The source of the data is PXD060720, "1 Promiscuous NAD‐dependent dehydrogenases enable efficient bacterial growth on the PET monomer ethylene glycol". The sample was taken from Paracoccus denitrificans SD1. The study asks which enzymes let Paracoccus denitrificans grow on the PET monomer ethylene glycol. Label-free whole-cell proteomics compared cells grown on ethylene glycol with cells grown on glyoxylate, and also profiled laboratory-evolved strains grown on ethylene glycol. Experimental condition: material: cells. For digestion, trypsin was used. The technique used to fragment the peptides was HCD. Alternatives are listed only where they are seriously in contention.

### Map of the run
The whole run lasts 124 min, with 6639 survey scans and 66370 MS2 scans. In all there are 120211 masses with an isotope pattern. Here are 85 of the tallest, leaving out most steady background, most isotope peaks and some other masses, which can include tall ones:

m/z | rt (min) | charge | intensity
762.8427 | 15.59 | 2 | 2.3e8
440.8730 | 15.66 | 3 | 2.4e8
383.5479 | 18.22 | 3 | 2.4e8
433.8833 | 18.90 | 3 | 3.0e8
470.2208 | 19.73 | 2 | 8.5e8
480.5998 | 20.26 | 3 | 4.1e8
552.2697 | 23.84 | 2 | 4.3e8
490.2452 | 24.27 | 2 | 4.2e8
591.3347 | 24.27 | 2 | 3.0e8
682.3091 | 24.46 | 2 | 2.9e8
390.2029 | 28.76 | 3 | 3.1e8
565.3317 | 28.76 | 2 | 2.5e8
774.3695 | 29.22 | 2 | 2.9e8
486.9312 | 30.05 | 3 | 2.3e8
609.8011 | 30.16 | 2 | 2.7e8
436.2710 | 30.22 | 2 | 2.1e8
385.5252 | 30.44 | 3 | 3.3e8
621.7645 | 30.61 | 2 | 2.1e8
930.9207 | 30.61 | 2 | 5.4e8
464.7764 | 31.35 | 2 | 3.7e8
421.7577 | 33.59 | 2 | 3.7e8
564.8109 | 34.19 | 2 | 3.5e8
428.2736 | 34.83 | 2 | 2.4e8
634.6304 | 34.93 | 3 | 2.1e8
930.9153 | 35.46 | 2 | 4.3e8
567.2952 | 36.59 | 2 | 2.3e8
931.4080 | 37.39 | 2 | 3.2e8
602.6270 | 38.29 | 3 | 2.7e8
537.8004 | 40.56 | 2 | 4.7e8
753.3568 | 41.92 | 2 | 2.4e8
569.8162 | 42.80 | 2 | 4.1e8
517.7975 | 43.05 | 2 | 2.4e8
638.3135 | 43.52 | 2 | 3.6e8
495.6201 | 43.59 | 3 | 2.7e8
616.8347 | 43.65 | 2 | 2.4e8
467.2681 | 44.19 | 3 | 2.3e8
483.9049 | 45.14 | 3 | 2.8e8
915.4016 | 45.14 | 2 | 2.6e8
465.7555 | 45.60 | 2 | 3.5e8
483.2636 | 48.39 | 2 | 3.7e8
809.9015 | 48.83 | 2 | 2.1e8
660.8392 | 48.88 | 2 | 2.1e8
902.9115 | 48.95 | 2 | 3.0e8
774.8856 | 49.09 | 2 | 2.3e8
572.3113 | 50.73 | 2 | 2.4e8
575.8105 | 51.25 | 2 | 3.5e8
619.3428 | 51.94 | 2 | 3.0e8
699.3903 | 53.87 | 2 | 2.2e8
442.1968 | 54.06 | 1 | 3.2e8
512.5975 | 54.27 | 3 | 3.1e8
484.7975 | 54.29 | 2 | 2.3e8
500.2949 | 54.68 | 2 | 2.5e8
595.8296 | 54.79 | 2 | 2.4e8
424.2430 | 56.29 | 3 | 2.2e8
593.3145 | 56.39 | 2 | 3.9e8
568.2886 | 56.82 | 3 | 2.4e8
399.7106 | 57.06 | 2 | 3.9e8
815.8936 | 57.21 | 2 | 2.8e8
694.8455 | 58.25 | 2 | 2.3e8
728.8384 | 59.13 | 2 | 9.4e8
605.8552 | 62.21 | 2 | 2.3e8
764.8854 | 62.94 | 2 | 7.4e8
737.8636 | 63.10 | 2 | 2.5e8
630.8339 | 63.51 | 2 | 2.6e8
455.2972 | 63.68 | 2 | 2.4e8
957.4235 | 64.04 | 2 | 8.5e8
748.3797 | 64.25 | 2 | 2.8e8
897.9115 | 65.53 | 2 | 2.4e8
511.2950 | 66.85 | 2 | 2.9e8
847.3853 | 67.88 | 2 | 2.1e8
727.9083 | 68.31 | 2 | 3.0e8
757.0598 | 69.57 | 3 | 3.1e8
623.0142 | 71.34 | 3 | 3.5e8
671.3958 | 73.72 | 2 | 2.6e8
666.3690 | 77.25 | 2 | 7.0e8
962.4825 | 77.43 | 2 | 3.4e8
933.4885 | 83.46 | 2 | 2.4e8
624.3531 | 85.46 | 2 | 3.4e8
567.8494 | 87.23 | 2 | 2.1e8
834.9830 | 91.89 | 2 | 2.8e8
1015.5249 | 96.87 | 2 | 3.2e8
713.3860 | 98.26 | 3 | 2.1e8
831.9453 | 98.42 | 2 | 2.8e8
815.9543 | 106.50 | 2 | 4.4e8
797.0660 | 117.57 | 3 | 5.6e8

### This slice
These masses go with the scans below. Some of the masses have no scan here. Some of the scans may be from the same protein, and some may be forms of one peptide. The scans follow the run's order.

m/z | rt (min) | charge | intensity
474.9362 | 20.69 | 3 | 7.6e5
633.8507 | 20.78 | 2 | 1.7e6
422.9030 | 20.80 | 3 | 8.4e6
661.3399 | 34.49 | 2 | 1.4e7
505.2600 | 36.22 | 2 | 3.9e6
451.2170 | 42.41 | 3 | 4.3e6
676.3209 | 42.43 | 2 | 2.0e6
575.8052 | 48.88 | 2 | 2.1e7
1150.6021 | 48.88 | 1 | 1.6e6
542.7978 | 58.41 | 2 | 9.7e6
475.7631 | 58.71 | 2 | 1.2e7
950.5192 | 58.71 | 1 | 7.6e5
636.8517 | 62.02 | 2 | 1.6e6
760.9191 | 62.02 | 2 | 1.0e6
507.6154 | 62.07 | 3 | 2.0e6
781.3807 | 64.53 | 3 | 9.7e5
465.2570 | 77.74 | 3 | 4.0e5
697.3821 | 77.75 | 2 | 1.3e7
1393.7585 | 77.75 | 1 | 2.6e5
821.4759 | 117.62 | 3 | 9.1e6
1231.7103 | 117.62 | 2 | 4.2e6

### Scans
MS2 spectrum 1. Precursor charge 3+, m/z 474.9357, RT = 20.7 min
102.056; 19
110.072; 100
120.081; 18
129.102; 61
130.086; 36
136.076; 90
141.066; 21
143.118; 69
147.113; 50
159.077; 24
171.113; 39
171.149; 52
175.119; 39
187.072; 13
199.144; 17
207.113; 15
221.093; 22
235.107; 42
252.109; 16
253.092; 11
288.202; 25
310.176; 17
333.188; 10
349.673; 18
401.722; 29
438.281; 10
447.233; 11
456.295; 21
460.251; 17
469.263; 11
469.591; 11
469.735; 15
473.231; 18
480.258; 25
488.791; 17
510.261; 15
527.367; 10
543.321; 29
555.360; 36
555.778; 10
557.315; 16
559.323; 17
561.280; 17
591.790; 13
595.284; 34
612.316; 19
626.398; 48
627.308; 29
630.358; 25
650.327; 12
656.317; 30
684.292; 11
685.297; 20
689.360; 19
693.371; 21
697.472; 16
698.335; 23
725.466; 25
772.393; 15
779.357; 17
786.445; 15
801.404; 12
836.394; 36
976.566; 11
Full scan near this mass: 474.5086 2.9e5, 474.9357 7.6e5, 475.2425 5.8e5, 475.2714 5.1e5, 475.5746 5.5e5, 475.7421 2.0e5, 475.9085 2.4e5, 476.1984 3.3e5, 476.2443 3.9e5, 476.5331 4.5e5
Suggested sequence: RVLSVAVHNHYK
Confidence: near certain
Fragment ions:
102.056; 19 <none>
110.072; 100 <immonium H>
120.081; 18 <b2-NH3++>
129.102; 61 <y1-H2O>
130.086; 36 <y1-NH3>
136.076; 90 <immonium Y>
141.066; 21 <none>
143.118; 69 <none>
147.113; 50 <y1>
159.077; 24 <none>
171.113; 39 <none>
171.149; 52 <none>
175.119; 39 <none>
187.072; 13 <none>
199.144; 17 <none>
207.113; 15 <none>
221.093; 22 <none>
235.107; 42 <none>
252.109; 16 <none>
253.092; 11 <none>
288.202; 25 <none>
310.176; 17 <y2>
333.188; 10 <none>
349.673; 18 <y5++>
401.722; 29 <none>
438.281; 10 <b4-H2O>
447.233; 11 <y3>
456.295; 21 <b4>
460.251; 17 <none>
469.263; 11 <p-NH3+++>
469.591; 11 <none>
469.735; 15 <none>
473.231; 18 <none>
480.258; 25 <none>
488.791; 17 <b9++>
510.261; 15 <none>
527.367; 10 <a5>
543.321; 29 <none>
555.360; 36 <b5>
555.778; 10 <none>
557.315; 16 <b10++>
559.323; 17 <none>
561.280; 17 <y4>
591.790; 13 <none>
595.284; 34 <none>
612.316; 19 <none>
626.398; 48 <b6>
627.308; 29 <none>
630.358; 25 <none>
650.327; 12 <none>
656.317; 30 <none>
684.292; 11 <none>
685.297; 20 <none>
689.360; 19 <none>
693.371; 21 <none>
697.472; 16 <a7>
698.335; 23 <y5>
725.466; 25 <b7>
772.393; 15 <none>
779.357; 17 <none>
786.445; 15 <none>
801.404; 12 <none>
836.394; 36 <none>
976.566; 11 <b9>
Another precursor seems to contribute: YGVAVGQAGK, 2+, precursor 475.26. Ions: b2 221.093, y5 460.251, y6 559.323, y7 630.358, y9 786.445

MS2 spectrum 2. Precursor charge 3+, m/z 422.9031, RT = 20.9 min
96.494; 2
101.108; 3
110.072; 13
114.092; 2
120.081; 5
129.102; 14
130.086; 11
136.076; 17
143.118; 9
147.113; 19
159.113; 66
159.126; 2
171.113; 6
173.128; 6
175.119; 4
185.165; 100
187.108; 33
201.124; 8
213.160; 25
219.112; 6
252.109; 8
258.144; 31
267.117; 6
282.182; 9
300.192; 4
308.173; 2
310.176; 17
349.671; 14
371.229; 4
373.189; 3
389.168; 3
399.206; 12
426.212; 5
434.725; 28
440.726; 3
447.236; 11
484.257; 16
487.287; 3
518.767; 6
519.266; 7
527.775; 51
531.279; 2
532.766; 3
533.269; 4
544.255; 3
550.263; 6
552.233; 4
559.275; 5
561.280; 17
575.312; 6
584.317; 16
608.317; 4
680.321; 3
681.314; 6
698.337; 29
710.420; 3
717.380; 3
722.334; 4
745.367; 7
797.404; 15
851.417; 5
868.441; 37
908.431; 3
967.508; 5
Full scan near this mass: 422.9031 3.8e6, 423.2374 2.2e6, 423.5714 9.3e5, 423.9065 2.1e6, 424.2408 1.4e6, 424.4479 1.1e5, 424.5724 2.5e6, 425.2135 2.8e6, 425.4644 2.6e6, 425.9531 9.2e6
Compared with scan 1, this peptide measures about 156.10 Da lighter. Shared peaks include scan 1's y1, y2, y3, y4, y5 and y5++. Shifted by that mass: that scan's b4 to 300.192 (b3 here).
Suggested sequence: VLSVAVHNHYK
Confidence: near certain
Fragment ions:
96.494; 2 <none>
101.108; 3 <immonium K>
110.072; 13 <immonium H>
114.092; 2 <none>
120.081; 5 <none>
129.102; 14 <y1-H2O>
130.086; 11 <y1-NH3>
136.076; 17 <immonium Y>
143.118; 9 <internal VA-CO>
147.113; 19 <y1>
159.113; 66 <internal SV-CO>
159.126; 2 <none>
171.113; 6 <internal VA>
173.128; 6 <internal LS-CO>
175.119; 4 <none>
185.165; 100 <a2>
187.108; 33 <internal SV>
201.124; 8 <internal LS>
213.160; 25 <b2>
219.112; 6 <none>
252.109; 8 <internal HN>
258.144; 31 <internal SVA>
267.117; 6 <none>
282.182; 9 <b3-H2O>
300.192; 4 <b3>
308.173; 2 <internal AVH>
310.176; 17 <y2>
349.671; 14 <y5++>
371.229; 4 <internal LSVA>
373.189; 3 <none>
389.168; 3 <internal HNH>
399.206; 12 <y6++>
426.212; 5 <y7-NH3++>
434.725; 28 <y7++>
440.726; 3 <none>
447.236; 11 <y3>
484.257; 16 <y8++>
487.287; 3 <none>
518.767; 6 <y9-H2O++>
519.266; 7 <y9-NH3++>
527.775; 51 <y9++>
531.279; 2 <none>
532.766; 3 <none>
533.269; 4 <none>
544.255; 3 <y4-NH3>
550.263; 6 <none>
552.233; 4 <internal HNHY>
559.275; 5 <none>
561.280; 17 <y4>
575.312; 6 <y10-H2O++>
584.317; 16 <y10++>
608.317; 4 <none>
680.321; 3 <none>
681.314; 6 <y5-NH3>
698.337; 29 <y5>
710.420; 3 <none>
717.380; 3 <none>
722.334; 4 <none>
745.367; 7 <none>
797.404; 15 <y6>
851.417; 5 <y7-NH3>
868.441; 37 <y7>
908.431; 3 <none>
967.508; 5 <y8>

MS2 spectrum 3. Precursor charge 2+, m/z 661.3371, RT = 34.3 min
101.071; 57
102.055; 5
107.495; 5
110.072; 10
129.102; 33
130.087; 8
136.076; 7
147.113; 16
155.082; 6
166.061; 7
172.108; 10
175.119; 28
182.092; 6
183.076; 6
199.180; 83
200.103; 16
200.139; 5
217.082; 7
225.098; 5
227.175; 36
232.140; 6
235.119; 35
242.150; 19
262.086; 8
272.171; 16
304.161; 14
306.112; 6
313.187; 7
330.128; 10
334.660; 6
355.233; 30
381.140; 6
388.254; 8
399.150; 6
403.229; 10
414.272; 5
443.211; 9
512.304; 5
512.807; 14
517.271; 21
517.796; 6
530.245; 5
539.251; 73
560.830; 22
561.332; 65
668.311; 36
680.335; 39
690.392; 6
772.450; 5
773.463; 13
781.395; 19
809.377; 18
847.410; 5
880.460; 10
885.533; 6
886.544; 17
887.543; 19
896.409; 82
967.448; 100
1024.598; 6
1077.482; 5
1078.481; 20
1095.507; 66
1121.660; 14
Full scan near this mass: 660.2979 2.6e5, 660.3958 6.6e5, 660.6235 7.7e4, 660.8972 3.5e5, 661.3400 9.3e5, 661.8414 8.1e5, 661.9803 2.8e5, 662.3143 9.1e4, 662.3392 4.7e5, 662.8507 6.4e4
Suggested sequence: LLQASEYNVER
Confidence: very likely
Fragment ions:
101.071; 57 <immonium Q>
102.055; 5 <immonium E>
107.495; 5 <none>
110.072; 10 <none>
129.102; 33 <none>
130.087; 8 <none>
136.076; 7 <immonium Y>
147.113; 16 <none>
155.082; 6 <none>
166.061; 7 <none>
172.108; 10 <internal QA-CO>
175.119; 28 <y1>
182.092; 6 <none>
183.076; 6 <none>
199.180; 83 <a2>
200.103; 16 <internal QA>
200.139; 5 <none>
217.082; 7 <internal SE>
225.098; 5 <none>
227.175; 36 <b2>
232.140; 6 <none>
235.119; 35 <none>
242.150; 19 <internal LQ>
262.086; 8 <none>
272.171; 16 <none>
304.161; 14 <y2>
306.112; 6 <none>
313.187; 7 <internal LQA>
330.128; 10 <none>
334.660; 6 <none>
355.233; 30 <b3>
381.140; 6 <none>
388.254; 8 <none>
399.150; 6 <none>
403.229; 10 <y3>
414.272; 5 <none>
443.211; 9 <none>
512.304; 5 <none>
512.807; 14 <none>
517.271; 21 <y4>
517.796; 6 <none>
530.245; 5 <none>
539.251; 73 <y9-H2O++>
560.830; 22 <none>
561.332; 65 <none>
668.311; 36 <none>
680.335; 39 <y5>
690.392; 6 <none>
772.450; 5 <none>
773.463; 13 <none>
781.395; 19 <none>
809.377; 18 <y6>
847.410; 5 <none>
880.460; 10 <none>
885.533; 6 <none>
886.544; 17 <none>
887.543; 19 <none>
896.409; 82 <y7>
967.448; 100 <y8>
1024.598; 6 <none>
1077.482; 5 <none>
1078.481; 20 <y9-NH3>
1095.507; 66 <y9>
1121.660; 14 <none>

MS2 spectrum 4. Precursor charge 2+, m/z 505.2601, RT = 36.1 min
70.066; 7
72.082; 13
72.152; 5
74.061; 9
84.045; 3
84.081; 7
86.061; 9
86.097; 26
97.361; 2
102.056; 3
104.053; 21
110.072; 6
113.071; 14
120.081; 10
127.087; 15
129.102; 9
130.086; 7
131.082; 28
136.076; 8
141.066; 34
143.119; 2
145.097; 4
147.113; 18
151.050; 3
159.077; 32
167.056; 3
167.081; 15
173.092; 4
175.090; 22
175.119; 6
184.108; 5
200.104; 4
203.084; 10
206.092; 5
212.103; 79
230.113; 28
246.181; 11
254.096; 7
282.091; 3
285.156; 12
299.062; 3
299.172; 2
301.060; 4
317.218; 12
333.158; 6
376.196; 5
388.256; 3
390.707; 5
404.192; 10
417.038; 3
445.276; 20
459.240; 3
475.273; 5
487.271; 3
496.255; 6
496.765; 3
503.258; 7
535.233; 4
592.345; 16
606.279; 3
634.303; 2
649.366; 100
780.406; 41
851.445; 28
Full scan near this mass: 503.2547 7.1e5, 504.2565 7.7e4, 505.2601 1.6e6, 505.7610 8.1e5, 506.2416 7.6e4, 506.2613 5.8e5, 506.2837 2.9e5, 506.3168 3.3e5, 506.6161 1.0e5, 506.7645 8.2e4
Suggested sequence: GTAMGFGAAVK
Confidence: near certain
Fragment ions:
70.066; 7 <none>
72.082; 13 <immonium V>
72.152; 5 <none>
74.061; 9 <immonium T>
84.045; 3 <none>
84.081; 7 <immonium K-NH3>
86.061; 9 <none>
86.097; 26 <none>
97.361; 2 <none>
102.056; 3 <none>
104.053; 21 <immonium M>
110.072; 6 <none>
113.071; 14 <none>
120.081; 10 <immonium F>
127.087; 15 <none>
129.102; 9 <y1-H2O>
130.086; 7 <y1-NH3>
131.082; 28 <a2>
136.076; 8 <none>
141.066; 34 <b2-H2O>
143.119; 2 <none>
145.097; 4 <internal TA-CO>
147.113; 18 <y1>
151.050; 3 <none>
159.077; 32 <b2>
167.056; 3 <none>
167.081; 15 <none>
173.092; 4 <internal TA>
175.090; 22 <internal AM-CO>
175.119; 6 <none>
184.108; 5 <none>
200.104; 4 <internal GAA>
203.084; 10 <internal AM>
206.092; 5 <none>
212.103; 79 <b3-H2O>
230.113; 28 <b3>
246.181; 11 <y2>
254.096; 7 <none>
282.091; 3 <none>
285.156; 12 <none>
299.062; 3 <none>
299.172; 2 <internal GAAV>
301.060; 4 <none>
317.218; 12 <y3>
333.158; 6 <internal GFGA>
376.196; 5 <none>
388.256; 3 <y4>
390.707; 5 <y8++>
404.192; 10 <none>
417.038; 3 <none>
445.276; 20 <y5>
459.240; 3 <none>
475.273; 5 <none>
487.271; 3 <none>
496.255; 6 <p-H2O++>
496.765; 3 <none>
503.258; 7 <none>
535.233; 4 <none>
592.345; 16 <y6>
606.279; 3 <none>
634.303; 2 <none>
649.366; 100 <y7>
780.406; 41 <y8>
851.445; 28 <y9>

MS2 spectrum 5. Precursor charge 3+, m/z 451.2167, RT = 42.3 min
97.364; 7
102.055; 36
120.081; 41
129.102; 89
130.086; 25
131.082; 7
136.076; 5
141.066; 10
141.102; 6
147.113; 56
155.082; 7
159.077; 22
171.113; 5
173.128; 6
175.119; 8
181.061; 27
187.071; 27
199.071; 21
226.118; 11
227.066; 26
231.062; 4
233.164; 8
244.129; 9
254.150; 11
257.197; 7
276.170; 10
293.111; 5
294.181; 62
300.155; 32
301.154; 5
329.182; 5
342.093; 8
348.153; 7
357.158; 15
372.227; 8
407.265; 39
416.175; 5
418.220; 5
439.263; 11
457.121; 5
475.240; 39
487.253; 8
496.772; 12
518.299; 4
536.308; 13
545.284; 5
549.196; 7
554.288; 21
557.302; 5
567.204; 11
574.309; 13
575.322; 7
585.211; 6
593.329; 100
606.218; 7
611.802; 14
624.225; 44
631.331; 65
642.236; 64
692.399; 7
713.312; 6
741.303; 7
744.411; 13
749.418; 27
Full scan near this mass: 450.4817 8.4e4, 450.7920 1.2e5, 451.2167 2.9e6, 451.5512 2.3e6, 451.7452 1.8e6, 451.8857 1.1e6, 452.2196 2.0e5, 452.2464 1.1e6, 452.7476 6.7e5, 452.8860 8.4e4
Suggested sequence: EDDDKGVGELFK
Confidence: near certain
Fragment ions:
97.364; 7 <none>
102.055; 36 <a1>
120.081; 41 <immonium F>
129.102; 89 <y1-H2O>
130.086; 25 <y1-NH3>
131.082; 7 <none>
136.076; 5 <none>
141.066; 10 <none>
141.102; 6 <none>
147.113; 56 <y1>
155.082; 7 <none>
159.077; 22 <none>
171.113; 5 <none>
173.128; 6 <none>
175.119; 8 <none>
181.061; 27 <none>
187.071; 27 <internal GE>
199.071; 21 <none>
226.118; 11 <none>
227.066; 26 <b2-H2O>
231.062; 4 <internal DD>
233.164; 8 <none>
244.129; 9 <internal DK>
254.150; 11 <none>
257.197; 7 <none>
276.170; 10 <y2-H2O>
293.111; 5 <b5-H2O++>
294.181; 62 <y2>
300.155; 32 <internal GEL>
301.154; 5 <none>
329.182; 5 <none>
342.093; 8 <b3-H2O>
348.153; 7 <none>
357.158; 15 <none>
372.227; 8 <none>
407.265; 39 <y3>
416.175; 5 <internal DDKG>
418.220; 5 <none>
439.263; 11 <y8++>
457.121; 5 <b4-H2O>
475.240; 39 <none>
487.253; 8 <none>
496.772; 12 <y9++>
518.299; 4 <y4-H2O>
536.308; 13 <y4>
545.284; 5 <y10-H2O++>
549.196; 7 <none>
554.288; 21 <y10++>
557.302; 5 <none>
567.204; 11 <none>
574.309; 13 <none>
575.322; 7 <y5-H2O>
585.211; 6 <b5-H2O>
593.329; 100 <y5>
606.218; 7 <none>
611.802; 14 <y11++>
624.225; 44 <none>
631.331; 65 <none>
642.236; 64 <b6-H2O>
692.399; 7 <y6>
713.312; 6 <none>
741.303; 7 <b7-H2O>
744.411; 13 <none>
749.418; 27 <y7>
Another precursor seems to contribute: ASLGVGWGR, 2+, precursor 451.74. Ions: b2 159.077, y1 175.119, b4 329.182, y3 418.220, y4 475.240, y5 574.309, y6 631.331, y7 744.411

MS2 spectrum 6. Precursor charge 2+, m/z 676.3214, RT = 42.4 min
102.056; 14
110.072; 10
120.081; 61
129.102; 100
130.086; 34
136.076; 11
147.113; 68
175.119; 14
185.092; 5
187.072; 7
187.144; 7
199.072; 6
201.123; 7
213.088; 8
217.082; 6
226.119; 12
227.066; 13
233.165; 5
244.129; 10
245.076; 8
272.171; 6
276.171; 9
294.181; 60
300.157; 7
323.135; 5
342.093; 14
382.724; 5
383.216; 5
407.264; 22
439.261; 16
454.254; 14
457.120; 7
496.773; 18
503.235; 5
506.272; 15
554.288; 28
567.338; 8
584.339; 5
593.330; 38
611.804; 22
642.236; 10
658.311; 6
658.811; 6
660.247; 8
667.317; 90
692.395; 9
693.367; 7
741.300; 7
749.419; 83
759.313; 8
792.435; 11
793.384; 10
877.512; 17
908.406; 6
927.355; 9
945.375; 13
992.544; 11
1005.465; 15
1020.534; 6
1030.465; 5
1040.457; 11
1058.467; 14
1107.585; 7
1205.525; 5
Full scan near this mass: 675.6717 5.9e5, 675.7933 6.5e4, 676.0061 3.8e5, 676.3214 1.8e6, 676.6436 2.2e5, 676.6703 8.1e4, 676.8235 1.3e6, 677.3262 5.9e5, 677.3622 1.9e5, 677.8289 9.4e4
The same neutral mass as scan 5, in a different charge state and at about the same time. Recurring here: scan 5's y3, y5, y6, y7, y8++, y9++, y10++ and y11++.
Suggested sequence: EDDDKGVGELFK
Confidence: near certain
Fragment ions:
102.056; 14 <a1>
110.072; 10 <none>
120.081; 61 <immonium F>
129.102; 100 <y1-H2O>
130.086; 34 <y1-NH3>
136.076; 11 <none>
147.113; 68 <y1>
175.119; 14 <none>
185.092; 5 <none>
187.072; 7 <internal GE>
187.144; 7 <none>
199.072; 6 <none>
201.123; 7 <none>
213.088; 8 <none>
217.082; 6 <a2>
226.119; 12 <none>
227.066; 13 <b2-H2O>
233.165; 5 <none>
244.129; 10 <internal DK>
245.076; 8 <b2>
272.171; 6 <none>
276.171; 9 <y2-H2O>
294.181; 60 <y2>
300.157; 7 <internal GEL>
323.135; 5 <none>
342.093; 14 <b3-H2O>
382.724; 5 <none>
383.216; 5 <none>
407.264; 22 <y3>
439.261; 16 <y8++>
454.254; 14 <none>
457.120; 7 <b4-H2O>
496.773; 18 <y9++>
503.235; 5 <none>
506.272; 15 <none>
554.288; 28 <y10++>
567.338; 8 <none>
584.339; 5 <none>
593.330; 38 <y5>
611.804; 22 <y11++>
642.236; 10 <b6-H2O>
658.311; 6 <none>
658.811; 6 <none>
660.247; 8 <b6>
667.317; 90 <p-H2O++>
692.395; 9 <y6>
693.367; 7 <none>
741.300; 7 <b7-H2O>
749.419; 83 <y7>
759.313; 8 <b7>
792.435; 11 <none>
793.384; 10 <none>
877.512; 17 <y8>
908.406; 6 <none>
927.355; 9 <b9-H2O>
945.375; 13 <b9>
992.544; 11 <y9>
1005.465; 15 <none>
1020.534; 6 <none>
1030.465; 5 <a10>
1040.457; 11 <b10-H2O>
1058.467; 14 <b10>
1107.585; 7 <none>
1205.525; 5 <b11>

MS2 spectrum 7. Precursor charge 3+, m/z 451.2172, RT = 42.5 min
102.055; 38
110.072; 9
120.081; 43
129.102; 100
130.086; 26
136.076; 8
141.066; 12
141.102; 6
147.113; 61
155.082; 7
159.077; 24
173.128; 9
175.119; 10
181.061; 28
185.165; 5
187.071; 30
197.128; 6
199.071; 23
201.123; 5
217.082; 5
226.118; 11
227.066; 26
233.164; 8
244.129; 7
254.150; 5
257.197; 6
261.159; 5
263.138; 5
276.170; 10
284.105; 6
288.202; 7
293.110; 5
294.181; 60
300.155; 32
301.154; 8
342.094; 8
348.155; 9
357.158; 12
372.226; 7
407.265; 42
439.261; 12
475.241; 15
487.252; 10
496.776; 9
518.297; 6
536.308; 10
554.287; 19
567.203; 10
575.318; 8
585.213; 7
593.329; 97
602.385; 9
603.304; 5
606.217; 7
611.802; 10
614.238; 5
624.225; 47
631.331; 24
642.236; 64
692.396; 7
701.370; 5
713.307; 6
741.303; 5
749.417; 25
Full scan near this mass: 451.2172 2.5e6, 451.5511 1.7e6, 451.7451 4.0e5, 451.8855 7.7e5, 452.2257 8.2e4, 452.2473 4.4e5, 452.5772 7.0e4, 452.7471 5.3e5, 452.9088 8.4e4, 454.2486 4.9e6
The same precursor as scan 5 and at about the same time. Shared peaks include scan 5's y4, y5, y6, y7, y8++, y9++, y10++ and y11++.
Suggested sequence: EDDDKGVGELFK
Confidence: near certain
Fragment ions:
102.055; 38 <a1>
110.072; 9 <none>
120.081; 43 <immonium F>
129.102; 100 <y1-H2O>
130.086; 26 <y1-NH3>
136.076; 8 <none>
141.066; 12 <none>
141.102; 6 <none>
147.113; 61 <y1>
155.082; 7 <none>
159.077; 24 <internal GE-CO>
173.128; 9 <none>
175.119; 10 <none>
181.061; 28 <none>
185.165; 5 <none>
187.071; 30 <internal GE>
197.128; 6 <none>
199.071; 23 <none>
201.123; 5 <none>
217.082; 5 <a2>
226.118; 11 <none>
227.066; 26 <b2-H2O>
233.164; 8 <internal LF-CO>
244.129; 7 <internal DK>
254.150; 5 <none>
257.197; 6 <none>
261.159; 5 <internal LF>
263.138; 5 <none>
276.170; 10 <y2-H2O>
284.105; 6 <none>
288.202; 7 <none>
293.110; 5 <b5-H2O++>
294.181; 60 <y2>
300.155; 32 <internal GEL>
301.154; 8 <none>
342.094; 8 <b3-H2O>
348.155; 9 <none>
357.158; 12 <none>
372.226; 7 <none>
407.265; 42 <y3>
439.261; 12 <y8++>
475.241; 15 <none>
487.252; 10 <none>
496.776; 9 <y9++>
518.297; 6 <y4-H2O>
536.308; 10 <y4>
554.287; 19 <y10++>
567.203; 10 <none>
575.318; 8 <y5-H2O>
585.213; 7 <b5-H2O>
593.329; 97 <y5>
602.385; 9 <none>
603.304; 5 <none>
606.217; 7 <none>
611.802; 10 <y11++>
614.238; 5 <none>
624.225; 47 <none>
631.331; 24 <none>
642.236; 64 <b6-H2O>
692.396; 7 <y6>
701.370; 5 <none>
713.307; 6 <none>
741.303; 5 <b7-H2O>
749.417; 25 <y7>

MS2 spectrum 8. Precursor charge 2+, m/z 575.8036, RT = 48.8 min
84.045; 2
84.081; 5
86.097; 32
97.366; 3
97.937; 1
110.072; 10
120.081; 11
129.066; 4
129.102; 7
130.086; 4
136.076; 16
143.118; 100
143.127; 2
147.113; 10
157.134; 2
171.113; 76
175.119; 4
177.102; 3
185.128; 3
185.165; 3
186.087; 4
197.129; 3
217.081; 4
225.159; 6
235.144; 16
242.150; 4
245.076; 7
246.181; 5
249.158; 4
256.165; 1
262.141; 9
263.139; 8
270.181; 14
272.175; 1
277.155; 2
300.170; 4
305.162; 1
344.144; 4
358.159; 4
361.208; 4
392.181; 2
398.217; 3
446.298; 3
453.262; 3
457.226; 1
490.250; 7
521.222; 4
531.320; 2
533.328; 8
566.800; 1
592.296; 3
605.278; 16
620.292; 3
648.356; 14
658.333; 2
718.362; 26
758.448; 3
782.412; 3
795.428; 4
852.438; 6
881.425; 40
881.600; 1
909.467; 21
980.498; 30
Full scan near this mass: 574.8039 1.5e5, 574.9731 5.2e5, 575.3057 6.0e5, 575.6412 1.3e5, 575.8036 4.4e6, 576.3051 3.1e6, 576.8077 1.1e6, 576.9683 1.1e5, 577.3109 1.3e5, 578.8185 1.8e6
Suggested sequence: GIVYIDEVDK
Confidence: near certain
Fragment ions:
84.045; 2 <immonium E-H2O>
84.081; 5 <immonium K-NH3>
86.097; 32 <immonium L/I>
97.366; 3 <none>
97.937; 1 <none>
110.072; 10 <none>
120.081; 11 <none>
129.066; 4 <none>
129.102; 7 <y1-H2O>
130.086; 4 <y1-NH3>
136.076; 16 <immonium Y>
143.118; 100 <a2>
143.127; 2 <none>
147.113; 10 <y1>
157.134; 2 <none>
171.113; 76 <b2>
175.119; 4 <none>
177.102; 3 <none>
185.128; 3 <none>
185.165; 3 <none>
186.087; 4 <none>
197.129; 3 <none>
217.081; 4 <internal DE-CO>
225.159; 6 <none>
235.144; 16 <internal VY-CO>
242.150; 4 <none>
245.076; 7 <internal DE>
246.181; 5 <none>
249.158; 4 <internal YI-CO>
256.165; 1 <none>
262.141; 9 <y2>
263.139; 8 <internal VY>
270.181; 14 <b3>
272.175; 1 <none>
277.155; 2 <internal YI>
300.170; 4 <none>
305.162; 1 <none>
344.144; 4 <internal DEV>
358.159; 4 <internal IDE>
361.208; 4 <y3>
392.181; 2 <internal YID>
398.217; 3 <none>
446.298; 3 <none>
453.262; 3 <none>
457.226; 1 <internal IDEV>
490.250; 7 <y4>
521.222; 4 <internal YIDE>
531.320; 2 <none>
533.328; 8 <none>
566.800; 1 <p-H2O++>
592.296; 3 <none>
605.278; 16 <y5>
620.292; 3 <none>
648.356; 14 <none>
658.333; 2 <none>
718.362; 26 <y6>
758.448; 3 <none>
782.412; 3 <none>
795.428; 4 <none>
852.438; 6 <none>
881.425; 40 <y7>
881.600; 1 <none>
909.467; 21 <none>
980.498; 30 <y8>

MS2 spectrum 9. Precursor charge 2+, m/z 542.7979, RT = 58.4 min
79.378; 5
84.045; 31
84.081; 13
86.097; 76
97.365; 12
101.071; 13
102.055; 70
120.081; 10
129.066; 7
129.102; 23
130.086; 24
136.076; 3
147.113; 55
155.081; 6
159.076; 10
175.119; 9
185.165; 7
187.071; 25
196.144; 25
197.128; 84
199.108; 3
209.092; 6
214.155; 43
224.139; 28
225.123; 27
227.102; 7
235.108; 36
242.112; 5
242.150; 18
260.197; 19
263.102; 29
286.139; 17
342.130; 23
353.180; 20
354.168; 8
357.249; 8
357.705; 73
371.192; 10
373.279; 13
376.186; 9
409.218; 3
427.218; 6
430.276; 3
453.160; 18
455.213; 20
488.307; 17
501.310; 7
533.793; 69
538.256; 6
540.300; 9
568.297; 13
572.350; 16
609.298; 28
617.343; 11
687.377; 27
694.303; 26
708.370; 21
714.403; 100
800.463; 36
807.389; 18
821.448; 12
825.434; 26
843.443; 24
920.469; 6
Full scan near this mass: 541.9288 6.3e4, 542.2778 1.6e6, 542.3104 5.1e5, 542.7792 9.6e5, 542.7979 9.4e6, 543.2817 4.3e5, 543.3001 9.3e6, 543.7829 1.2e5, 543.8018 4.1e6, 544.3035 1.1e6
Suggested sequence: QLEPEDLLK
Confidence: near certain
Fragment ions:
79.378; 5 <none>
84.045; 31 <immonium E-H2O>
84.081; 13 <immonium K-NH3>
86.097; 76 <immonium L/I>
97.365; 12 <none>
101.071; 13 <a1>
102.055; 70 <immonium E>
120.081; 10 <none>
129.066; 7 <none>
129.102; 23 <y1-H2O>
130.086; 24 <y1-NH3>
136.076; 3 <none>
147.113; 55 <y1>
155.081; 6 <none>
159.076; 10 <none>
175.119; 9 <none>
185.165; 7 <none>
187.071; 25 <none>
196.144; 25 <none>
197.128; 84 <none>
199.108; 3 <internal EP-CO>
209.092; 6 <internal EP-H2O>
214.155; 43 <a2>
224.139; 28 <b2-H2O>
225.123; 27 <b2-NH3>
227.102; 7 <internal EP>
235.108; 36 <none>
242.112; 5 <none>
242.150; 18 <b2>
260.197; 19 <y2>
263.102; 29 <none>
286.139; 17 <none>
342.130; 23 <internal PED>
353.180; 20 <b3-H2O>
354.168; 8 <b3-NH3>
357.249; 8 <none>
357.705; 73 <y6++>
371.192; 10 <b3>
373.279; 13 <y3>
376.186; 9 <none>
409.218; 3 <none>
427.218; 6 <none>
430.276; 3 <none>
453.160; 18 <none>
455.213; 20 <internal PEDL>
488.307; 17 <y4>
501.310; 7 <none>
533.793; 69 <p-H2O++>
538.256; 6 <none>
540.300; 9 <none>
568.297; 13 <internal PEDLL>
572.350; 16 <none>
609.298; 28 <none>
617.343; 11 <none>
687.377; 27 <none>
694.303; 26 <b6-H2O>
708.370; 21 <none>
714.403; 100 <y6>
800.463; 36 <none>
807.389; 18 <b7-H2O>
821.448; 12 <none>
825.434; 26 <y7-H2O>
843.443; 24 <y7>
920.469; 6 <b8-H2O>
Another precursor seems to contribute: DAVLDAAAALR, 2+, precursor 543.30. Ions: y1 175.119, b2 187.071, b3 286.139, y4 430.276, y5 501.310, y6 572.350, y7 687.377, y8 800.463

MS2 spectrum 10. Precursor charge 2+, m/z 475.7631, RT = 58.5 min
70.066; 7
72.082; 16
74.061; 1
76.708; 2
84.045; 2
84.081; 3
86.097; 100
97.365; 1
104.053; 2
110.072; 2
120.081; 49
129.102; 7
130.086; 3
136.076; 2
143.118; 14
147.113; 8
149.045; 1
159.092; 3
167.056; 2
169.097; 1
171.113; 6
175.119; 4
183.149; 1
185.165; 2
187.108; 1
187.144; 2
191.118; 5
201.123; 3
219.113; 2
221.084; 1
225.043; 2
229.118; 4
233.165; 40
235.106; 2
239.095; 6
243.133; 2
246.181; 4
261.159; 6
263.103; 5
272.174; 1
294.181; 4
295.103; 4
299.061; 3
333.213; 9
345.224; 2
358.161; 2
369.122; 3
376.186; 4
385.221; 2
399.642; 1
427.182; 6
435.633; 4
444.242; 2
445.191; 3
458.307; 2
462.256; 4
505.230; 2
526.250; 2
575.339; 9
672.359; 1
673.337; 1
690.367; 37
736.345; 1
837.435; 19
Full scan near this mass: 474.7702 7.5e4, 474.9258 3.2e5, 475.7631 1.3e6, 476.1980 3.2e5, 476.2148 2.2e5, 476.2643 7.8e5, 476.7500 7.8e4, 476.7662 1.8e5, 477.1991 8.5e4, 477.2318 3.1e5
Suggested sequence: LFDLESVK
Confidence: near certain
Fragment ions:
70.066; 7 <none>
72.082; 16 <immonium V>
74.061; 1 <none>
76.708; 2 <none>
84.045; 2 <immonium E-H2O>
84.081; 3 <immonium K-NH3>
86.097; 100 <immonium L/I>
97.365; 1 <none>
104.053; 2 <none>
110.072; 2 <none>
120.081; 49 <immonium F>
129.102; 7 <y1-H2O>
130.086; 3 <y1-NH3>
136.076; 2 <none>
143.118; 14 <none>
147.113; 8 <y1>
149.045; 1 <none>
159.092; 3 <none>
167.056; 2 <none>
169.097; 1 <internal SV-H2O>
171.113; 6 <none>
175.119; 4 <none>
183.149; 1 <none>
185.165; 2 <none>
187.108; 1 <internal SV>
187.144; 2 <none>
191.118; 5 <none>
201.123; 3 <internal DL-CO>
219.113; 2 <none>
221.084; 1 <none>
225.043; 2 <none>
229.118; 4 <internal DL>
233.165; 40 <a2>
235.106; 2 <internal FD-CO>
239.095; 6 <none>
243.133; 2 <internal LE>
246.181; 4 <y2>
261.159; 6 <b2>
263.103; 5 <internal FD>
272.174; 1 <none>
294.181; 4 <none>
295.103; 4 <none>
299.061; 3 <none>
333.213; 9 <y3>
345.224; 2 <none>
358.161; 2 <internal DLE>
369.122; 3 <none>
376.186; 4 <b3>
385.221; 2 <none>
399.642; 1 <none>
427.182; 6 <none>
435.633; 4 <none>
444.242; 2 <y4-H2O>
445.191; 3 <internal DLES>
458.307; 2 <none>
462.256; 4 <y4>
505.230; 2 <internal FDLE>
526.250; 2 <none>
575.339; 9 <y5>
672.359; 1 <y6-H2O>
673.337; 1 <y6-NH3>
690.367; 37 <y6>
736.345; 1 <none>
837.435; 19 <y7>

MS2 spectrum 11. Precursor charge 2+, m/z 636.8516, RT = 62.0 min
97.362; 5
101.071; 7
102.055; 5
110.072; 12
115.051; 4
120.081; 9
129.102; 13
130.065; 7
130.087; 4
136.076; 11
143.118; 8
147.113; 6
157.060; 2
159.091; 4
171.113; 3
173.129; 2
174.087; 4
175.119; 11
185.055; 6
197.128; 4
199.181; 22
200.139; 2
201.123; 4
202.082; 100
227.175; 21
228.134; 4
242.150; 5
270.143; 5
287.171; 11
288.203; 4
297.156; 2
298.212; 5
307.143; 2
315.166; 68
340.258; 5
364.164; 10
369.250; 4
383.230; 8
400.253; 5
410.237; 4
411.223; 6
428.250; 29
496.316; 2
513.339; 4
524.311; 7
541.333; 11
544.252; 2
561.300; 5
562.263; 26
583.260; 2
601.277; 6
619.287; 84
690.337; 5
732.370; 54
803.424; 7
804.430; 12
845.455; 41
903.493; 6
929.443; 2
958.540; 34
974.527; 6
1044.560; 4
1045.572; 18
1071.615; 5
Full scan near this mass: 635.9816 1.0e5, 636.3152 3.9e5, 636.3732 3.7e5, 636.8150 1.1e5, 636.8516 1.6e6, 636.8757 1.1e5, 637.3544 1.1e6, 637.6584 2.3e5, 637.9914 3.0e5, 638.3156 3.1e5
Suggested sequence: SNILLIGPTGCGK
Confidence: very likely
Fragment ions:
97.362; 5 <none>
101.071; 7 <none>
102.055; 5 <none>
110.072; 12 <none>
115.051; 4 <none>
120.081; 9 <none>
129.102; 13 <y1-H2O>
130.065; 7 <none>
130.087; 4 <y1-NH3>
136.076; 11 <none>
143.118; 8 <internal IG-CO>
147.113; 6 <y1>
157.060; 2 <none>
159.091; 4 <none>
171.113; 3 <internal IG>
173.129; 2 <none>
174.087; 4 <a2>
175.119; 11 <none>
185.055; 6 <b2-NH3>
197.128; 4 <none>
199.181; 22 <internal IL-CO>
200.139; 2 <internal NI-CO>
201.123; 4 <none>
202.082; 100 <b2>
227.175; 21 <internal IL>
228.134; 4 <internal NI>
242.150; 5 <none>
270.143; 5 <none>
287.171; 11 <a3>
288.203; 4 <none>
297.156; 2 <b3-H2O>
298.212; 5 <none>
307.143; 2 <y3>
315.166; 68 <b3>
340.258; 5 <internal ILL>
364.164; 10 <y4>
369.250; 4 <none>
383.230; 8 <none>
400.253; 5 <a4>
410.237; 4 <b4-H2O>
411.223; 6 <b4-NH3>
428.250; 29 <b4>
496.316; 2 <none>
513.339; 4 <a5>
524.311; 7 <b5-NH3>
541.333; 11 <b5>
544.252; 2 <y6-H2O>
561.300; 5 <none>
562.263; 26 <y6>
583.260; 2 <none>
601.277; 6 <y7-H2O>
619.287; 84 <y7>
690.337; 5 <none>
732.370; 54 <y8>
803.424; 7 <none>
804.430; 12 <none>
845.455; 41 <y9>
903.493; 6 <none>
929.443; 2 <none>
958.540; 34 <y10>
974.527; 6 <none>
1044.560; 4 <none>
1045.572; 18 <none>
1071.615; 5 <y11>

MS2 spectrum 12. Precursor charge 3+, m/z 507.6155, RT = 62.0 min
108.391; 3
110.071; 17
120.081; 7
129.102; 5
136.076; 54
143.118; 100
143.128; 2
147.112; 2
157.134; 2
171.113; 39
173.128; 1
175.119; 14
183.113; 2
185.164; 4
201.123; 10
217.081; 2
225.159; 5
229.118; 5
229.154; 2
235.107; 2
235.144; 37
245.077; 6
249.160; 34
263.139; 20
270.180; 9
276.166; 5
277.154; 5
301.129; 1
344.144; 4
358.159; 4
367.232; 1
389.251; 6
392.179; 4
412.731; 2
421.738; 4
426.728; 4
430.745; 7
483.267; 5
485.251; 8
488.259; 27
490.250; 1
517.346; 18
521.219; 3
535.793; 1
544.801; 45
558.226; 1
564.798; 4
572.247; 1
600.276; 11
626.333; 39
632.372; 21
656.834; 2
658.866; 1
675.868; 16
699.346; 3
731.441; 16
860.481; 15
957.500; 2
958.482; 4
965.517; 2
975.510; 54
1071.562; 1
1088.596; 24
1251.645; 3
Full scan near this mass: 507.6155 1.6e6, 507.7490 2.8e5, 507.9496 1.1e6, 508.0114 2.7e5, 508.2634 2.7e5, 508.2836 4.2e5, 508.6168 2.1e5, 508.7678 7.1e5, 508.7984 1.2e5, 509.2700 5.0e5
Compared with scan 8, the neutral mass is about 370.23 Da heavier. Shared peaks include that scan's b2 and b3. Shifted by that mass: scan 8's y1 to 517.346 (y4 here), y2 to 632.372 (y5 here), y3 to 731.441 (y6 here), y4 to 860.481 (y7 here), y5 to 975.510 (y8 here).
Suggested sequence: GIVYIDEVDKITR
Confidence: near certain
Fragment ions:
108.391; 3 <none>
110.071; 17 <none>
120.081; 7 <none>
129.102; 5 <none>
136.076; 54 <immonium Y>
143.118; 100 <a2>
143.128; 2 <none>
147.112; 2 <none>
157.134; 2 <none>
171.113; 39 <b2>
173.128; 1 <none>
175.119; 14 <y1>
183.113; 2 <none>
185.164; 4 <none>
201.123; 10 <internal ID-CO>
217.081; 2 <internal DE-CO>
225.159; 5 <none>
229.118; 5 <internal ID>
229.154; 2 <none>
235.107; 2 <none>
235.144; 37 <internal VY-CO>
245.077; 6 <internal DE>
249.160; 34 <internal YI-CO>
263.139; 20 <internal VY>
270.180; 9 <b3>
276.166; 5 <y2>
277.154; 5 <internal YI>
301.129; 1 <none>
344.144; 4 <internal DEV>
358.159; 4 <internal IDE>
367.232; 1 <none>
389.251; 6 <y3>
392.179; 4 <internal YID>
412.731; 2 <none>
421.738; 4 <y7-H2O++>
426.728; 4 <none>
430.745; 7 <y7++>
483.267; 5 <none>
485.251; 8 <none>
488.259; 27 <y8++>
490.250; 1 <none>
517.346; 18 <y4>
521.219; 3 <none>
535.793; 1 <y9-H2O++>
544.801; 45 <y9++>
558.226; 1 <none>
564.798; 4 <none>
572.247; 1 <none>
600.276; 11 <none>
626.333; 39 <y10++>
632.372; 21 <y5>
656.834; 2 <none>
658.866; 1 <none>
675.868; 16 <y11++>
699.346; 3 <none>
731.441; 16 <y6>
860.481; 15 <y7>
957.500; 2 <y8-H2O>
958.482; 4 <y8-NH3>
965.517; 2 <none>
975.510; 54 <y8>
1071.562; 1 <y9-NH3>
1088.596; 24 <y9>
1251.645; 3 <none>

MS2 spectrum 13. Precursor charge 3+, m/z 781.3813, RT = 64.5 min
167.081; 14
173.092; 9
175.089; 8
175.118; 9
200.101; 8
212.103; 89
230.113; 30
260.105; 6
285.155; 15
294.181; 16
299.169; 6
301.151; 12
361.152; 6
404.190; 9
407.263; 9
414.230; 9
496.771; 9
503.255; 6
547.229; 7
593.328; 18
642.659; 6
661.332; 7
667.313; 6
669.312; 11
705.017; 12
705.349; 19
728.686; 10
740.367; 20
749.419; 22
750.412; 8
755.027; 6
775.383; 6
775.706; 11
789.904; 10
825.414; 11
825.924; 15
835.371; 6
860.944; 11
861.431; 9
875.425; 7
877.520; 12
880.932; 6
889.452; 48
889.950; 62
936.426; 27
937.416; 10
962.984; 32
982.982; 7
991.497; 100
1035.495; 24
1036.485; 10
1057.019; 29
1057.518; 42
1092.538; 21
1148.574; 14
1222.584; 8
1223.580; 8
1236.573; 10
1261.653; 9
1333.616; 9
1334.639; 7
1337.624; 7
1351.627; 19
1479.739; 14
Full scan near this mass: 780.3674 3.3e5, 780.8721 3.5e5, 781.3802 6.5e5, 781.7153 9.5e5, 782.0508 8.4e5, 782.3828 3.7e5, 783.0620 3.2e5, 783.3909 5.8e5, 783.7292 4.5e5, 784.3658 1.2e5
Compared with scan 7, the neutral mass is about 990.49 Da heavier. The peaks in common include that scan's y2, y3, y5, y7 and y9++.
Suggested sequence: GTAMGFGAAVKEDDDKGVGELFK
Confidence: near certain
Fragment ions:
167.081; 14 <none>
173.092; 9 <none>
175.089; 8 <none>
175.118; 9 <none>
200.101; 8 <internal GAA>
212.103; 89 <b3-H2O>
230.113; 30 <b3>
260.105; 6 <internal AMG>
285.155; 15 <none>
294.181; 16 <y2>
299.169; 6 <internal GAAV>
301.151; 12 <none>
361.152; 6 <b4>
404.190; 9 <none>
407.263; 9 <y3>
414.230; 9 <none>
496.771; 9 <y9++>
503.255; 6 <none>
547.229; 7 <b6-H2O>
593.328; 18 <y5>
642.659; 6 <none>
661.332; 7 <none>
667.313; 6 <y12-H2O++>
669.312; 11 <none>
705.017; 12 <y20+++>
705.349; 19 <y20+++ isotope>
728.686; 10 <none>
740.367; 20 <y13++>
749.419; 22 <y7>
750.412; 8 <none>
755.027; 6 <none>
775.383; 6 <p-H2O+++>
775.706; 11 <p-NH3+++>
789.904; 10 <y14++>
825.414; 11 <y15++>
825.924; 15 <none>
835.371; 6 <none>
860.944; 11 <y16++>
861.431; 9 <none>
875.425; 7 <b18++>
877.520; 12 <y8>
880.932; 6 <y17-NH3++>
889.452; 48 <y17++>
889.950; 62 <y17++ isotope>
936.426; 27 <none>
937.416; 10 <none>
962.984; 32 <y18++>
982.982; 7 <y19-NH3++>
991.497; 100 <b11>
1035.495; 24 <none>
1036.485; 10 <none>
1057.019; 29 <y20++>
1057.518; 42 <y20++ isotope>
1092.538; 21 <y21++>
1148.574; 14 <none>
1222.584; 8 <y11>
1223.580; 8 <y11 isotope>
1236.573; 10 <none>
1261.653; 9 <none>
1333.616; 9 <y12-H2O>
1334.639; 7 <none>
1337.624; 7 <none>
1351.627; 19 <y12>
1479.739; 14 <y13>
Another precursor seems to contribute: TAQLLVTLDDTTDR, 2+, precursor 781.40. Ions: b2 173.092, y1 175.118, b3 301.151, y8 936.426, y9 1035.495, y10 1148.574

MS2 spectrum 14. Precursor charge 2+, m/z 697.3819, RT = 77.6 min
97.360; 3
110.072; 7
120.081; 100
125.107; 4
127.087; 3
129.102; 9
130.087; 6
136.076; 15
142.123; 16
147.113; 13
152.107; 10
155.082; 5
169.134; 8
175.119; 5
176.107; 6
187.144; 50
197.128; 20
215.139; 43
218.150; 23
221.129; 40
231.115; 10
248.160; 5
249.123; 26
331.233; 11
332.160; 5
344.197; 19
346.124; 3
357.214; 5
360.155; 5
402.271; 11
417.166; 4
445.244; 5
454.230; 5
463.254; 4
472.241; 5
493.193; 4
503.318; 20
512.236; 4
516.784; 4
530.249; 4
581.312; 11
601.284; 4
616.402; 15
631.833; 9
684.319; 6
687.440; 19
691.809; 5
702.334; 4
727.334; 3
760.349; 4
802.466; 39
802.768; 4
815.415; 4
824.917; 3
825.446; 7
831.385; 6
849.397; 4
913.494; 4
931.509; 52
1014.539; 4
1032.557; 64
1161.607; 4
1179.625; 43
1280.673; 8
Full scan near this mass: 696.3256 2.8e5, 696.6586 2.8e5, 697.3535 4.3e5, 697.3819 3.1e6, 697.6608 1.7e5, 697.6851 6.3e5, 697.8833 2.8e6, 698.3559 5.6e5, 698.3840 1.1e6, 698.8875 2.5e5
Suggested sequence: LTFTEDALTAIAK
Confidence: near certain
Fragment ions:
97.360; 3 <none>
110.072; 7 <none>
120.081; 100 <immonium F>
125.107; 4 <none>
127.087; 3 <none>
129.102; 9 <y1-H2O>
130.087; 6 <y1-NH3>
136.076; 15 <none>
142.123; 16 <none>
147.113; 13 <y1>
152.107; 10 <none>
155.082; 5 <none>
169.134; 8 <none>
175.119; 5 <none>
176.107; 6 <none>
187.144; 50 <a2>
197.128; 20 <b2-H2O>
215.139; 43 <b2>
218.150; 23 <y2>
221.129; 40 <internal TF-CO>
231.115; 10 <none>
248.160; 5 <none>
249.123; 26 <internal TF>
331.233; 11 <y3>
332.160; 5 <none>
344.197; 19 <b3-H2O>
346.124; 3 <internal TED>
357.214; 5 <internal ALTA>
360.155; 5 <none>
402.271; 11 <y4>
417.166; 4 <none>
445.244; 5 <b4-H2O>
454.230; 5 <none>
463.254; 4 <b4>
472.241; 5 <none>
493.193; 4 <internal FTED>
503.318; 20 <y5>
512.236; 4 <none>
516.784; 4 <y10++>
530.249; 4 <none>
581.312; 11 <y11-H2O++>
601.284; 4 <none>
616.402; 15 <y6>
631.833; 9 <y12-H2O++>
684.319; 6 <none>
687.440; 19 <y7>
691.809; 5 <none>
702.334; 4 <none>
727.334; 3 <none>
760.349; 4 <b7-H2O>
802.466; 39 <y8>
802.768; 4 <none>
815.415; 4 <none>
824.917; 3 <none>
825.446; 7 <none>
831.385; 6 <none>
849.397; 4 <none>
913.494; 4 <y9-H2O>
931.509; 52 <y9>
1014.539; 4 <y10-H2O>
1032.557; 64 <y10>
1161.607; 4 <y11-H2O>
1179.625; 43 <y11>
1280.673; 8 <y12>

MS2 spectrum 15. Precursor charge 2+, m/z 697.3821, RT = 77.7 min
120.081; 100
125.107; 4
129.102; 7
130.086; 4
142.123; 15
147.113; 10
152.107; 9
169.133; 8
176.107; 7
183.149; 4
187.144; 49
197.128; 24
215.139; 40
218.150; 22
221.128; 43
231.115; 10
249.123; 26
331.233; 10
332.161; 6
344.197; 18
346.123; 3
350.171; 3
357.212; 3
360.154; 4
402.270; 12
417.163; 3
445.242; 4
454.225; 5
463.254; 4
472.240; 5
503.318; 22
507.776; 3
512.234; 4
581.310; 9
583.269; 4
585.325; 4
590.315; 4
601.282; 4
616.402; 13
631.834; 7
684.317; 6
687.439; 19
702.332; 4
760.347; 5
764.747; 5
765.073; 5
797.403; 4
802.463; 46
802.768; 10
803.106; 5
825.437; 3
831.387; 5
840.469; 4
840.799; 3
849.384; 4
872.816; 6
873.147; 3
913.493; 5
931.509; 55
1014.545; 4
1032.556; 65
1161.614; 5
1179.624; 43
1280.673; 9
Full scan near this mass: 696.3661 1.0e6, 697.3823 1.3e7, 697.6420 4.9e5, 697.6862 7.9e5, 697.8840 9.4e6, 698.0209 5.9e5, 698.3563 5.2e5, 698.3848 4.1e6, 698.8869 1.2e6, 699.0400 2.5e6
The same precursor as scan 14 and at about the same time. Recurring here: scan 14's y5, y6, y7, y8, y9, y10, y11 and y12.
Suggested sequence: LTFTEDALTAIAK
Confidence: near certain
Fragment ions:
120.081; 100 <immonium F>
125.107; 4 <none>
129.102; 7 <y1-H2O>
130.086; 4 <y1-NH3>
142.123; 15 <none>
147.113; 10 <y1>
152.107; 9 <none>
169.133; 8 <none>
176.107; 7 <none>
183.149; 4 <none>
187.144; 49 <a2>
197.128; 24 <b2-H2O>
215.139; 40 <b2>
218.150; 22 <y2>
221.128; 43 <internal TF-CO>
231.115; 10 <none>
249.123; 26 <internal TF>
331.233; 10 <y3>
332.161; 6 <internal TFT-H2O>
344.197; 18 <b3-H2O>
346.123; 3 <internal TED>
350.171; 3 <internal TFT>
357.212; 3 <internal ALTA>
360.154; 4 <none>
402.270; 12 <y4>
417.163; 3 <internal TEDA>
445.242; 4 <b4-H2O>
454.225; 5 <none>
463.254; 4 <b4>
472.240; 5 <none>
503.318; 22 <y5>
507.776; 3 <y10-H2O++>
512.234; 4 <none>
581.310; 9 <y11-H2O++>
583.269; 4 <none>
585.325; 4 <none>
590.315; 4 <y11++>
601.282; 4 <none>
616.402; 13 <y6>
631.834; 7 <y12-H2O++>
684.317; 6 <none>
687.439; 19 <y7>
702.332; 4 <none>
760.347; 5 <b7-H2O>
764.747; 5 <none>
765.073; 5 <none>
797.403; 4 <none>
802.463; 46 <y8>
802.768; 10 <none>
803.106; 5 <none>
825.437; 3 <none>
831.387; 5 <none>
840.469; 4 <none>
840.799; 3 <none>
849.384; 4 <none>
872.816; 6 <none>
873.147; 3 <none>
913.493; 5 <y9-H2O>
931.509; 55 <y9>
1014.545; 4 <y10-H2O>
1032.556; 65 <y10>
1161.614; 5 <y11-H2O>
1179.624; 43 <y11>
1280.673; 9 <y12>

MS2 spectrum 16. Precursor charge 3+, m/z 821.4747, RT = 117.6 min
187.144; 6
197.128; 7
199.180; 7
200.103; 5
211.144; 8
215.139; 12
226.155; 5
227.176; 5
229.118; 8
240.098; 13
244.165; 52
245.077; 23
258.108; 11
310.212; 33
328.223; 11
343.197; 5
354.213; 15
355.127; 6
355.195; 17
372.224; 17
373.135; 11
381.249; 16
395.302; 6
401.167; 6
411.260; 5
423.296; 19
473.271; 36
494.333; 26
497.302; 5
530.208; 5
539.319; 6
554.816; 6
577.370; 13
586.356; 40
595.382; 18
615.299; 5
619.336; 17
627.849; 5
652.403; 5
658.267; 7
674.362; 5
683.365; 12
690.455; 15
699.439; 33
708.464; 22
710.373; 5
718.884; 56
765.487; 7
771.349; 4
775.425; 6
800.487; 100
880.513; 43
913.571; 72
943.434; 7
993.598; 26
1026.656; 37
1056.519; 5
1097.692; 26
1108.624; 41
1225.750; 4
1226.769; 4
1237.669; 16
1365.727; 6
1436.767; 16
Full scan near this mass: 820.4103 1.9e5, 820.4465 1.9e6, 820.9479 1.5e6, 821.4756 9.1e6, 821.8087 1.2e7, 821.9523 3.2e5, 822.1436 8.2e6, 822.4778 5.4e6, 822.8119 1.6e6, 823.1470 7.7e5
Suggested sequence: PLVIATLGDLDEQALITILTQPK
Confidence: long shot
Also possible: LPVIATLGDLDEQALITILTQPK - long shot
The peaks leave doubt about the order of one residue pair.
Fragment ions (top candidate):
187.144; 6 <internal TL-CO>
197.128; 7 <internal TL-H2O>
199.180; 7 <internal LI-CO>
200.103; 5 <internal QA>
211.144; 8 <b2>
215.139; 12 <internal TL>
226.155; 5 <y2-H2O>
227.176; 5 <internal LI>
229.118; 8 <internal DL>
240.098; 13 <internal EQ-H2O>
244.165; 52 <y2>
245.077; 23 <internal DE>
258.108; 11 <internal EQ>
310.212; 33 <b3>
328.223; 11 <internal LIT>
343.197; 5 <internal LTQ>
354.213; 15 <y3-H2O>
355.127; 6 <internal DEQ-H2O>
355.195; 17 <y3-NH3>
372.224; 17 <y3>
373.135; 11 <internal DEQ>
381.249; 16 <none>
395.302; 6 <a4>
401.167; 6 <internal GDLD>
411.260; 5 <none>
423.296; 19 <b4>
473.271; 36 <y4>
494.333; 26 <b5>
497.302; 5 <none>
530.208; 5 <none>
539.319; 6 <none>
554.816; 6 <none>
577.370; 13 <b6-H2O>
586.356; 40 <y5>
595.382; 18 <b6>
615.299; 5 <none>
619.336; 17 <none>
627.849; 5 <none>
652.403; 5 <none>
658.267; 7 <none>
674.362; 5 <none>
683.365; 12 <none>
690.455; 15 <b7-H2O>
699.439; 33 <y6>
708.464; 22 <b7>
710.373; 5 <none>
718.884; 56 <none>
765.487; 7 <b8>
771.349; 4 <none>
775.425; 6 <none>
800.487; 100 <y7>
880.513; 43 <b9>
913.571; 72 <y8>
943.434; 7 <none>
993.598; 26 <b10>
1026.656; 37 <y9>
1056.519; 5 <none>
1097.692; 26 <y10>
1108.624; 41 <b11>
1225.750; 4 <y11>
1226.769; 4 <none>
1237.669; 16 <b12>
1365.727; 6 <b13>
1436.767; 16 <b14>

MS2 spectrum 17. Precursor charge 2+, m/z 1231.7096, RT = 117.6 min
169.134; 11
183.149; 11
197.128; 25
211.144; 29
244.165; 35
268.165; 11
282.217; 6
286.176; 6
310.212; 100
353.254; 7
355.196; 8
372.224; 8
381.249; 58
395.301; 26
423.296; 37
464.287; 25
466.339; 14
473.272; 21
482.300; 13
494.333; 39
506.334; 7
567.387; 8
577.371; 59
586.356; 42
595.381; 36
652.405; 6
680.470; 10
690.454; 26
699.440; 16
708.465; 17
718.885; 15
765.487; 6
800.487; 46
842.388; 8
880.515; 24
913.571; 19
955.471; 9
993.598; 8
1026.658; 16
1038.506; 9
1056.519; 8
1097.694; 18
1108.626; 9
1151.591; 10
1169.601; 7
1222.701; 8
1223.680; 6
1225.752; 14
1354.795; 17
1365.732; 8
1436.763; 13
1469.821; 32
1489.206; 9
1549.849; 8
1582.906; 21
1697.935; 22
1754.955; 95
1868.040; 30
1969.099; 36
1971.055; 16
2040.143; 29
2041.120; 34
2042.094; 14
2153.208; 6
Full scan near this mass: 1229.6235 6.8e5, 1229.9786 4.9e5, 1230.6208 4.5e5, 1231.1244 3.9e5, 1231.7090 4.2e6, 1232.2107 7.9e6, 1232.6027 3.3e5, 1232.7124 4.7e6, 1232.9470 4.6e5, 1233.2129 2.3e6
Suggested sequence: LPVIATLGDLDEQALITILTQPK
Confidence: near certain
Fragment ions:
169.134; 11 <internal PV-CO>
183.149; 11 <a2>
197.128; 25 <internal PV>
211.144; 29 <b2>
244.165; 35 <y2>
268.165; 11 <internal IAT-H2O>
282.217; 6 <a3>
286.176; 6 <internal IAT>
310.212; 100 <b3>
353.254; 7 <none>
355.196; 8 <y3-NH3>
372.224; 8 <y3>
381.249; 58 <internal PVIA>
395.301; 26 <a4>
423.296; 37 <b4>
464.287; 25 <none>
466.339; 14 <a5>
473.272; 21 <y4>
482.300; 13 <internal PVIAT>
494.333; 39 <b5>
506.334; 7 <none>
567.387; 8 <a6>
577.371; 59 <b6-H2O>
586.356; 42 <y5>
595.381; 36 <b6>
652.405; 6 <none>
680.470; 10 <a7>
690.454; 26 <b7-H2O>
699.440; 16 <y6>
708.465; 17 <b7>
718.885; 15 <none>
765.487; 6 <b8>
800.487; 46 <y7>
842.388; 8 <none>
880.515; 24 <b9>
913.571; 19 <y8>
955.471; 9 <none>
993.598; 8 <b10>
1026.658; 16 <y9>
1038.506; 9 <none>
1056.519; 8 <none>
1097.694; 18 <y10>
1108.626; 9 <b11>
1151.591; 10 <none>
1169.601; 7 <none>
1222.701; 8 <p-H2O++>
1223.680; 6 <none>
1225.752; 14 <y11>
1354.795; 17 <y12>
1365.732; 8 <b13>
1436.763; 13 <b14>
1469.821; 32 <y13>
1489.206; 9 <none>
1549.849; 8 <b15>
1582.906; 21 <y14>
1697.935; 22 <y15>
1754.955; 95 <y16>
1868.040; 30 <y17>
1969.099; 36 <y18>
1971.055; 16 <none>
2040.143; 29 <none>
2041.120; 34 <none>
2042.094; 14 <none>
2153.208; 6 <y20>

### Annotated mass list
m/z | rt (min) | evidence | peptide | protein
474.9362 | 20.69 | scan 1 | RVLSVAVHNHYK | clpX
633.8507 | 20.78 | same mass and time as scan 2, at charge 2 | VLSVAVHNHYK | clpX
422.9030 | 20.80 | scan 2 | VLSVAVHNHYK | clpX
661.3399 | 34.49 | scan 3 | LLQASEYNVER | clpX
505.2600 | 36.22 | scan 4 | GTAMGFGAAVK | clpX
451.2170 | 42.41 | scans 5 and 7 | EDDDKGVGELFK | clpX
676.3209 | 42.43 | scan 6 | EDDDKGVGELFK | clpX
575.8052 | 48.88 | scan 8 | GIVYIDEVDK | clpX
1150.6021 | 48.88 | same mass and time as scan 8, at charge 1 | GIVYIDEVDK | clpX
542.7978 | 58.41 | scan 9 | QLEPEDLLK | clpX
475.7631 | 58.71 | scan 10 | LFDLESVK | clpX
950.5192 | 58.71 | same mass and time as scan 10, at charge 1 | LFDLESVK | clpX
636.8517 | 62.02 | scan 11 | SNILLIGPTGCGK | clpX
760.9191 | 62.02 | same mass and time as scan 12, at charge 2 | GIVYIDEVDKITR | clpX
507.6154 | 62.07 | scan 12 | GIVYIDEVDKITR | clpX
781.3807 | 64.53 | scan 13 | GTAMGFGAAVKEDDDKGVGELFK | clpX
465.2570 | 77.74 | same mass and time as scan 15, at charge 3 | LTFTEDALTAIAK | clpX
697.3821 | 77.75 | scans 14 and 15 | LTFTEDALTAIAK | clpX
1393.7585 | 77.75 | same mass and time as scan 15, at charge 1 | LTFTEDALTAIAK | clpX
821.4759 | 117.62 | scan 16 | PLVIATLGDLDEQALITILTQPK (only a guess) | -
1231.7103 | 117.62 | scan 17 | LPVIATLGDLDEQALITILTQPK | clpX

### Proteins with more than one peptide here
- Scans 1, 2, 3, 4, 5, 6, 7, 8, 9, 10, 11, 12, 13, 14, 15 and 17: 13 peptides of ATP-dependent Clp protease ATP-binding subunit ClpX (clpX, A1B1H7). These scans cover residues 85-96, 111-123, 163-173, 177-189, 262-293, 304-326 and 336-356 of its 421 residues.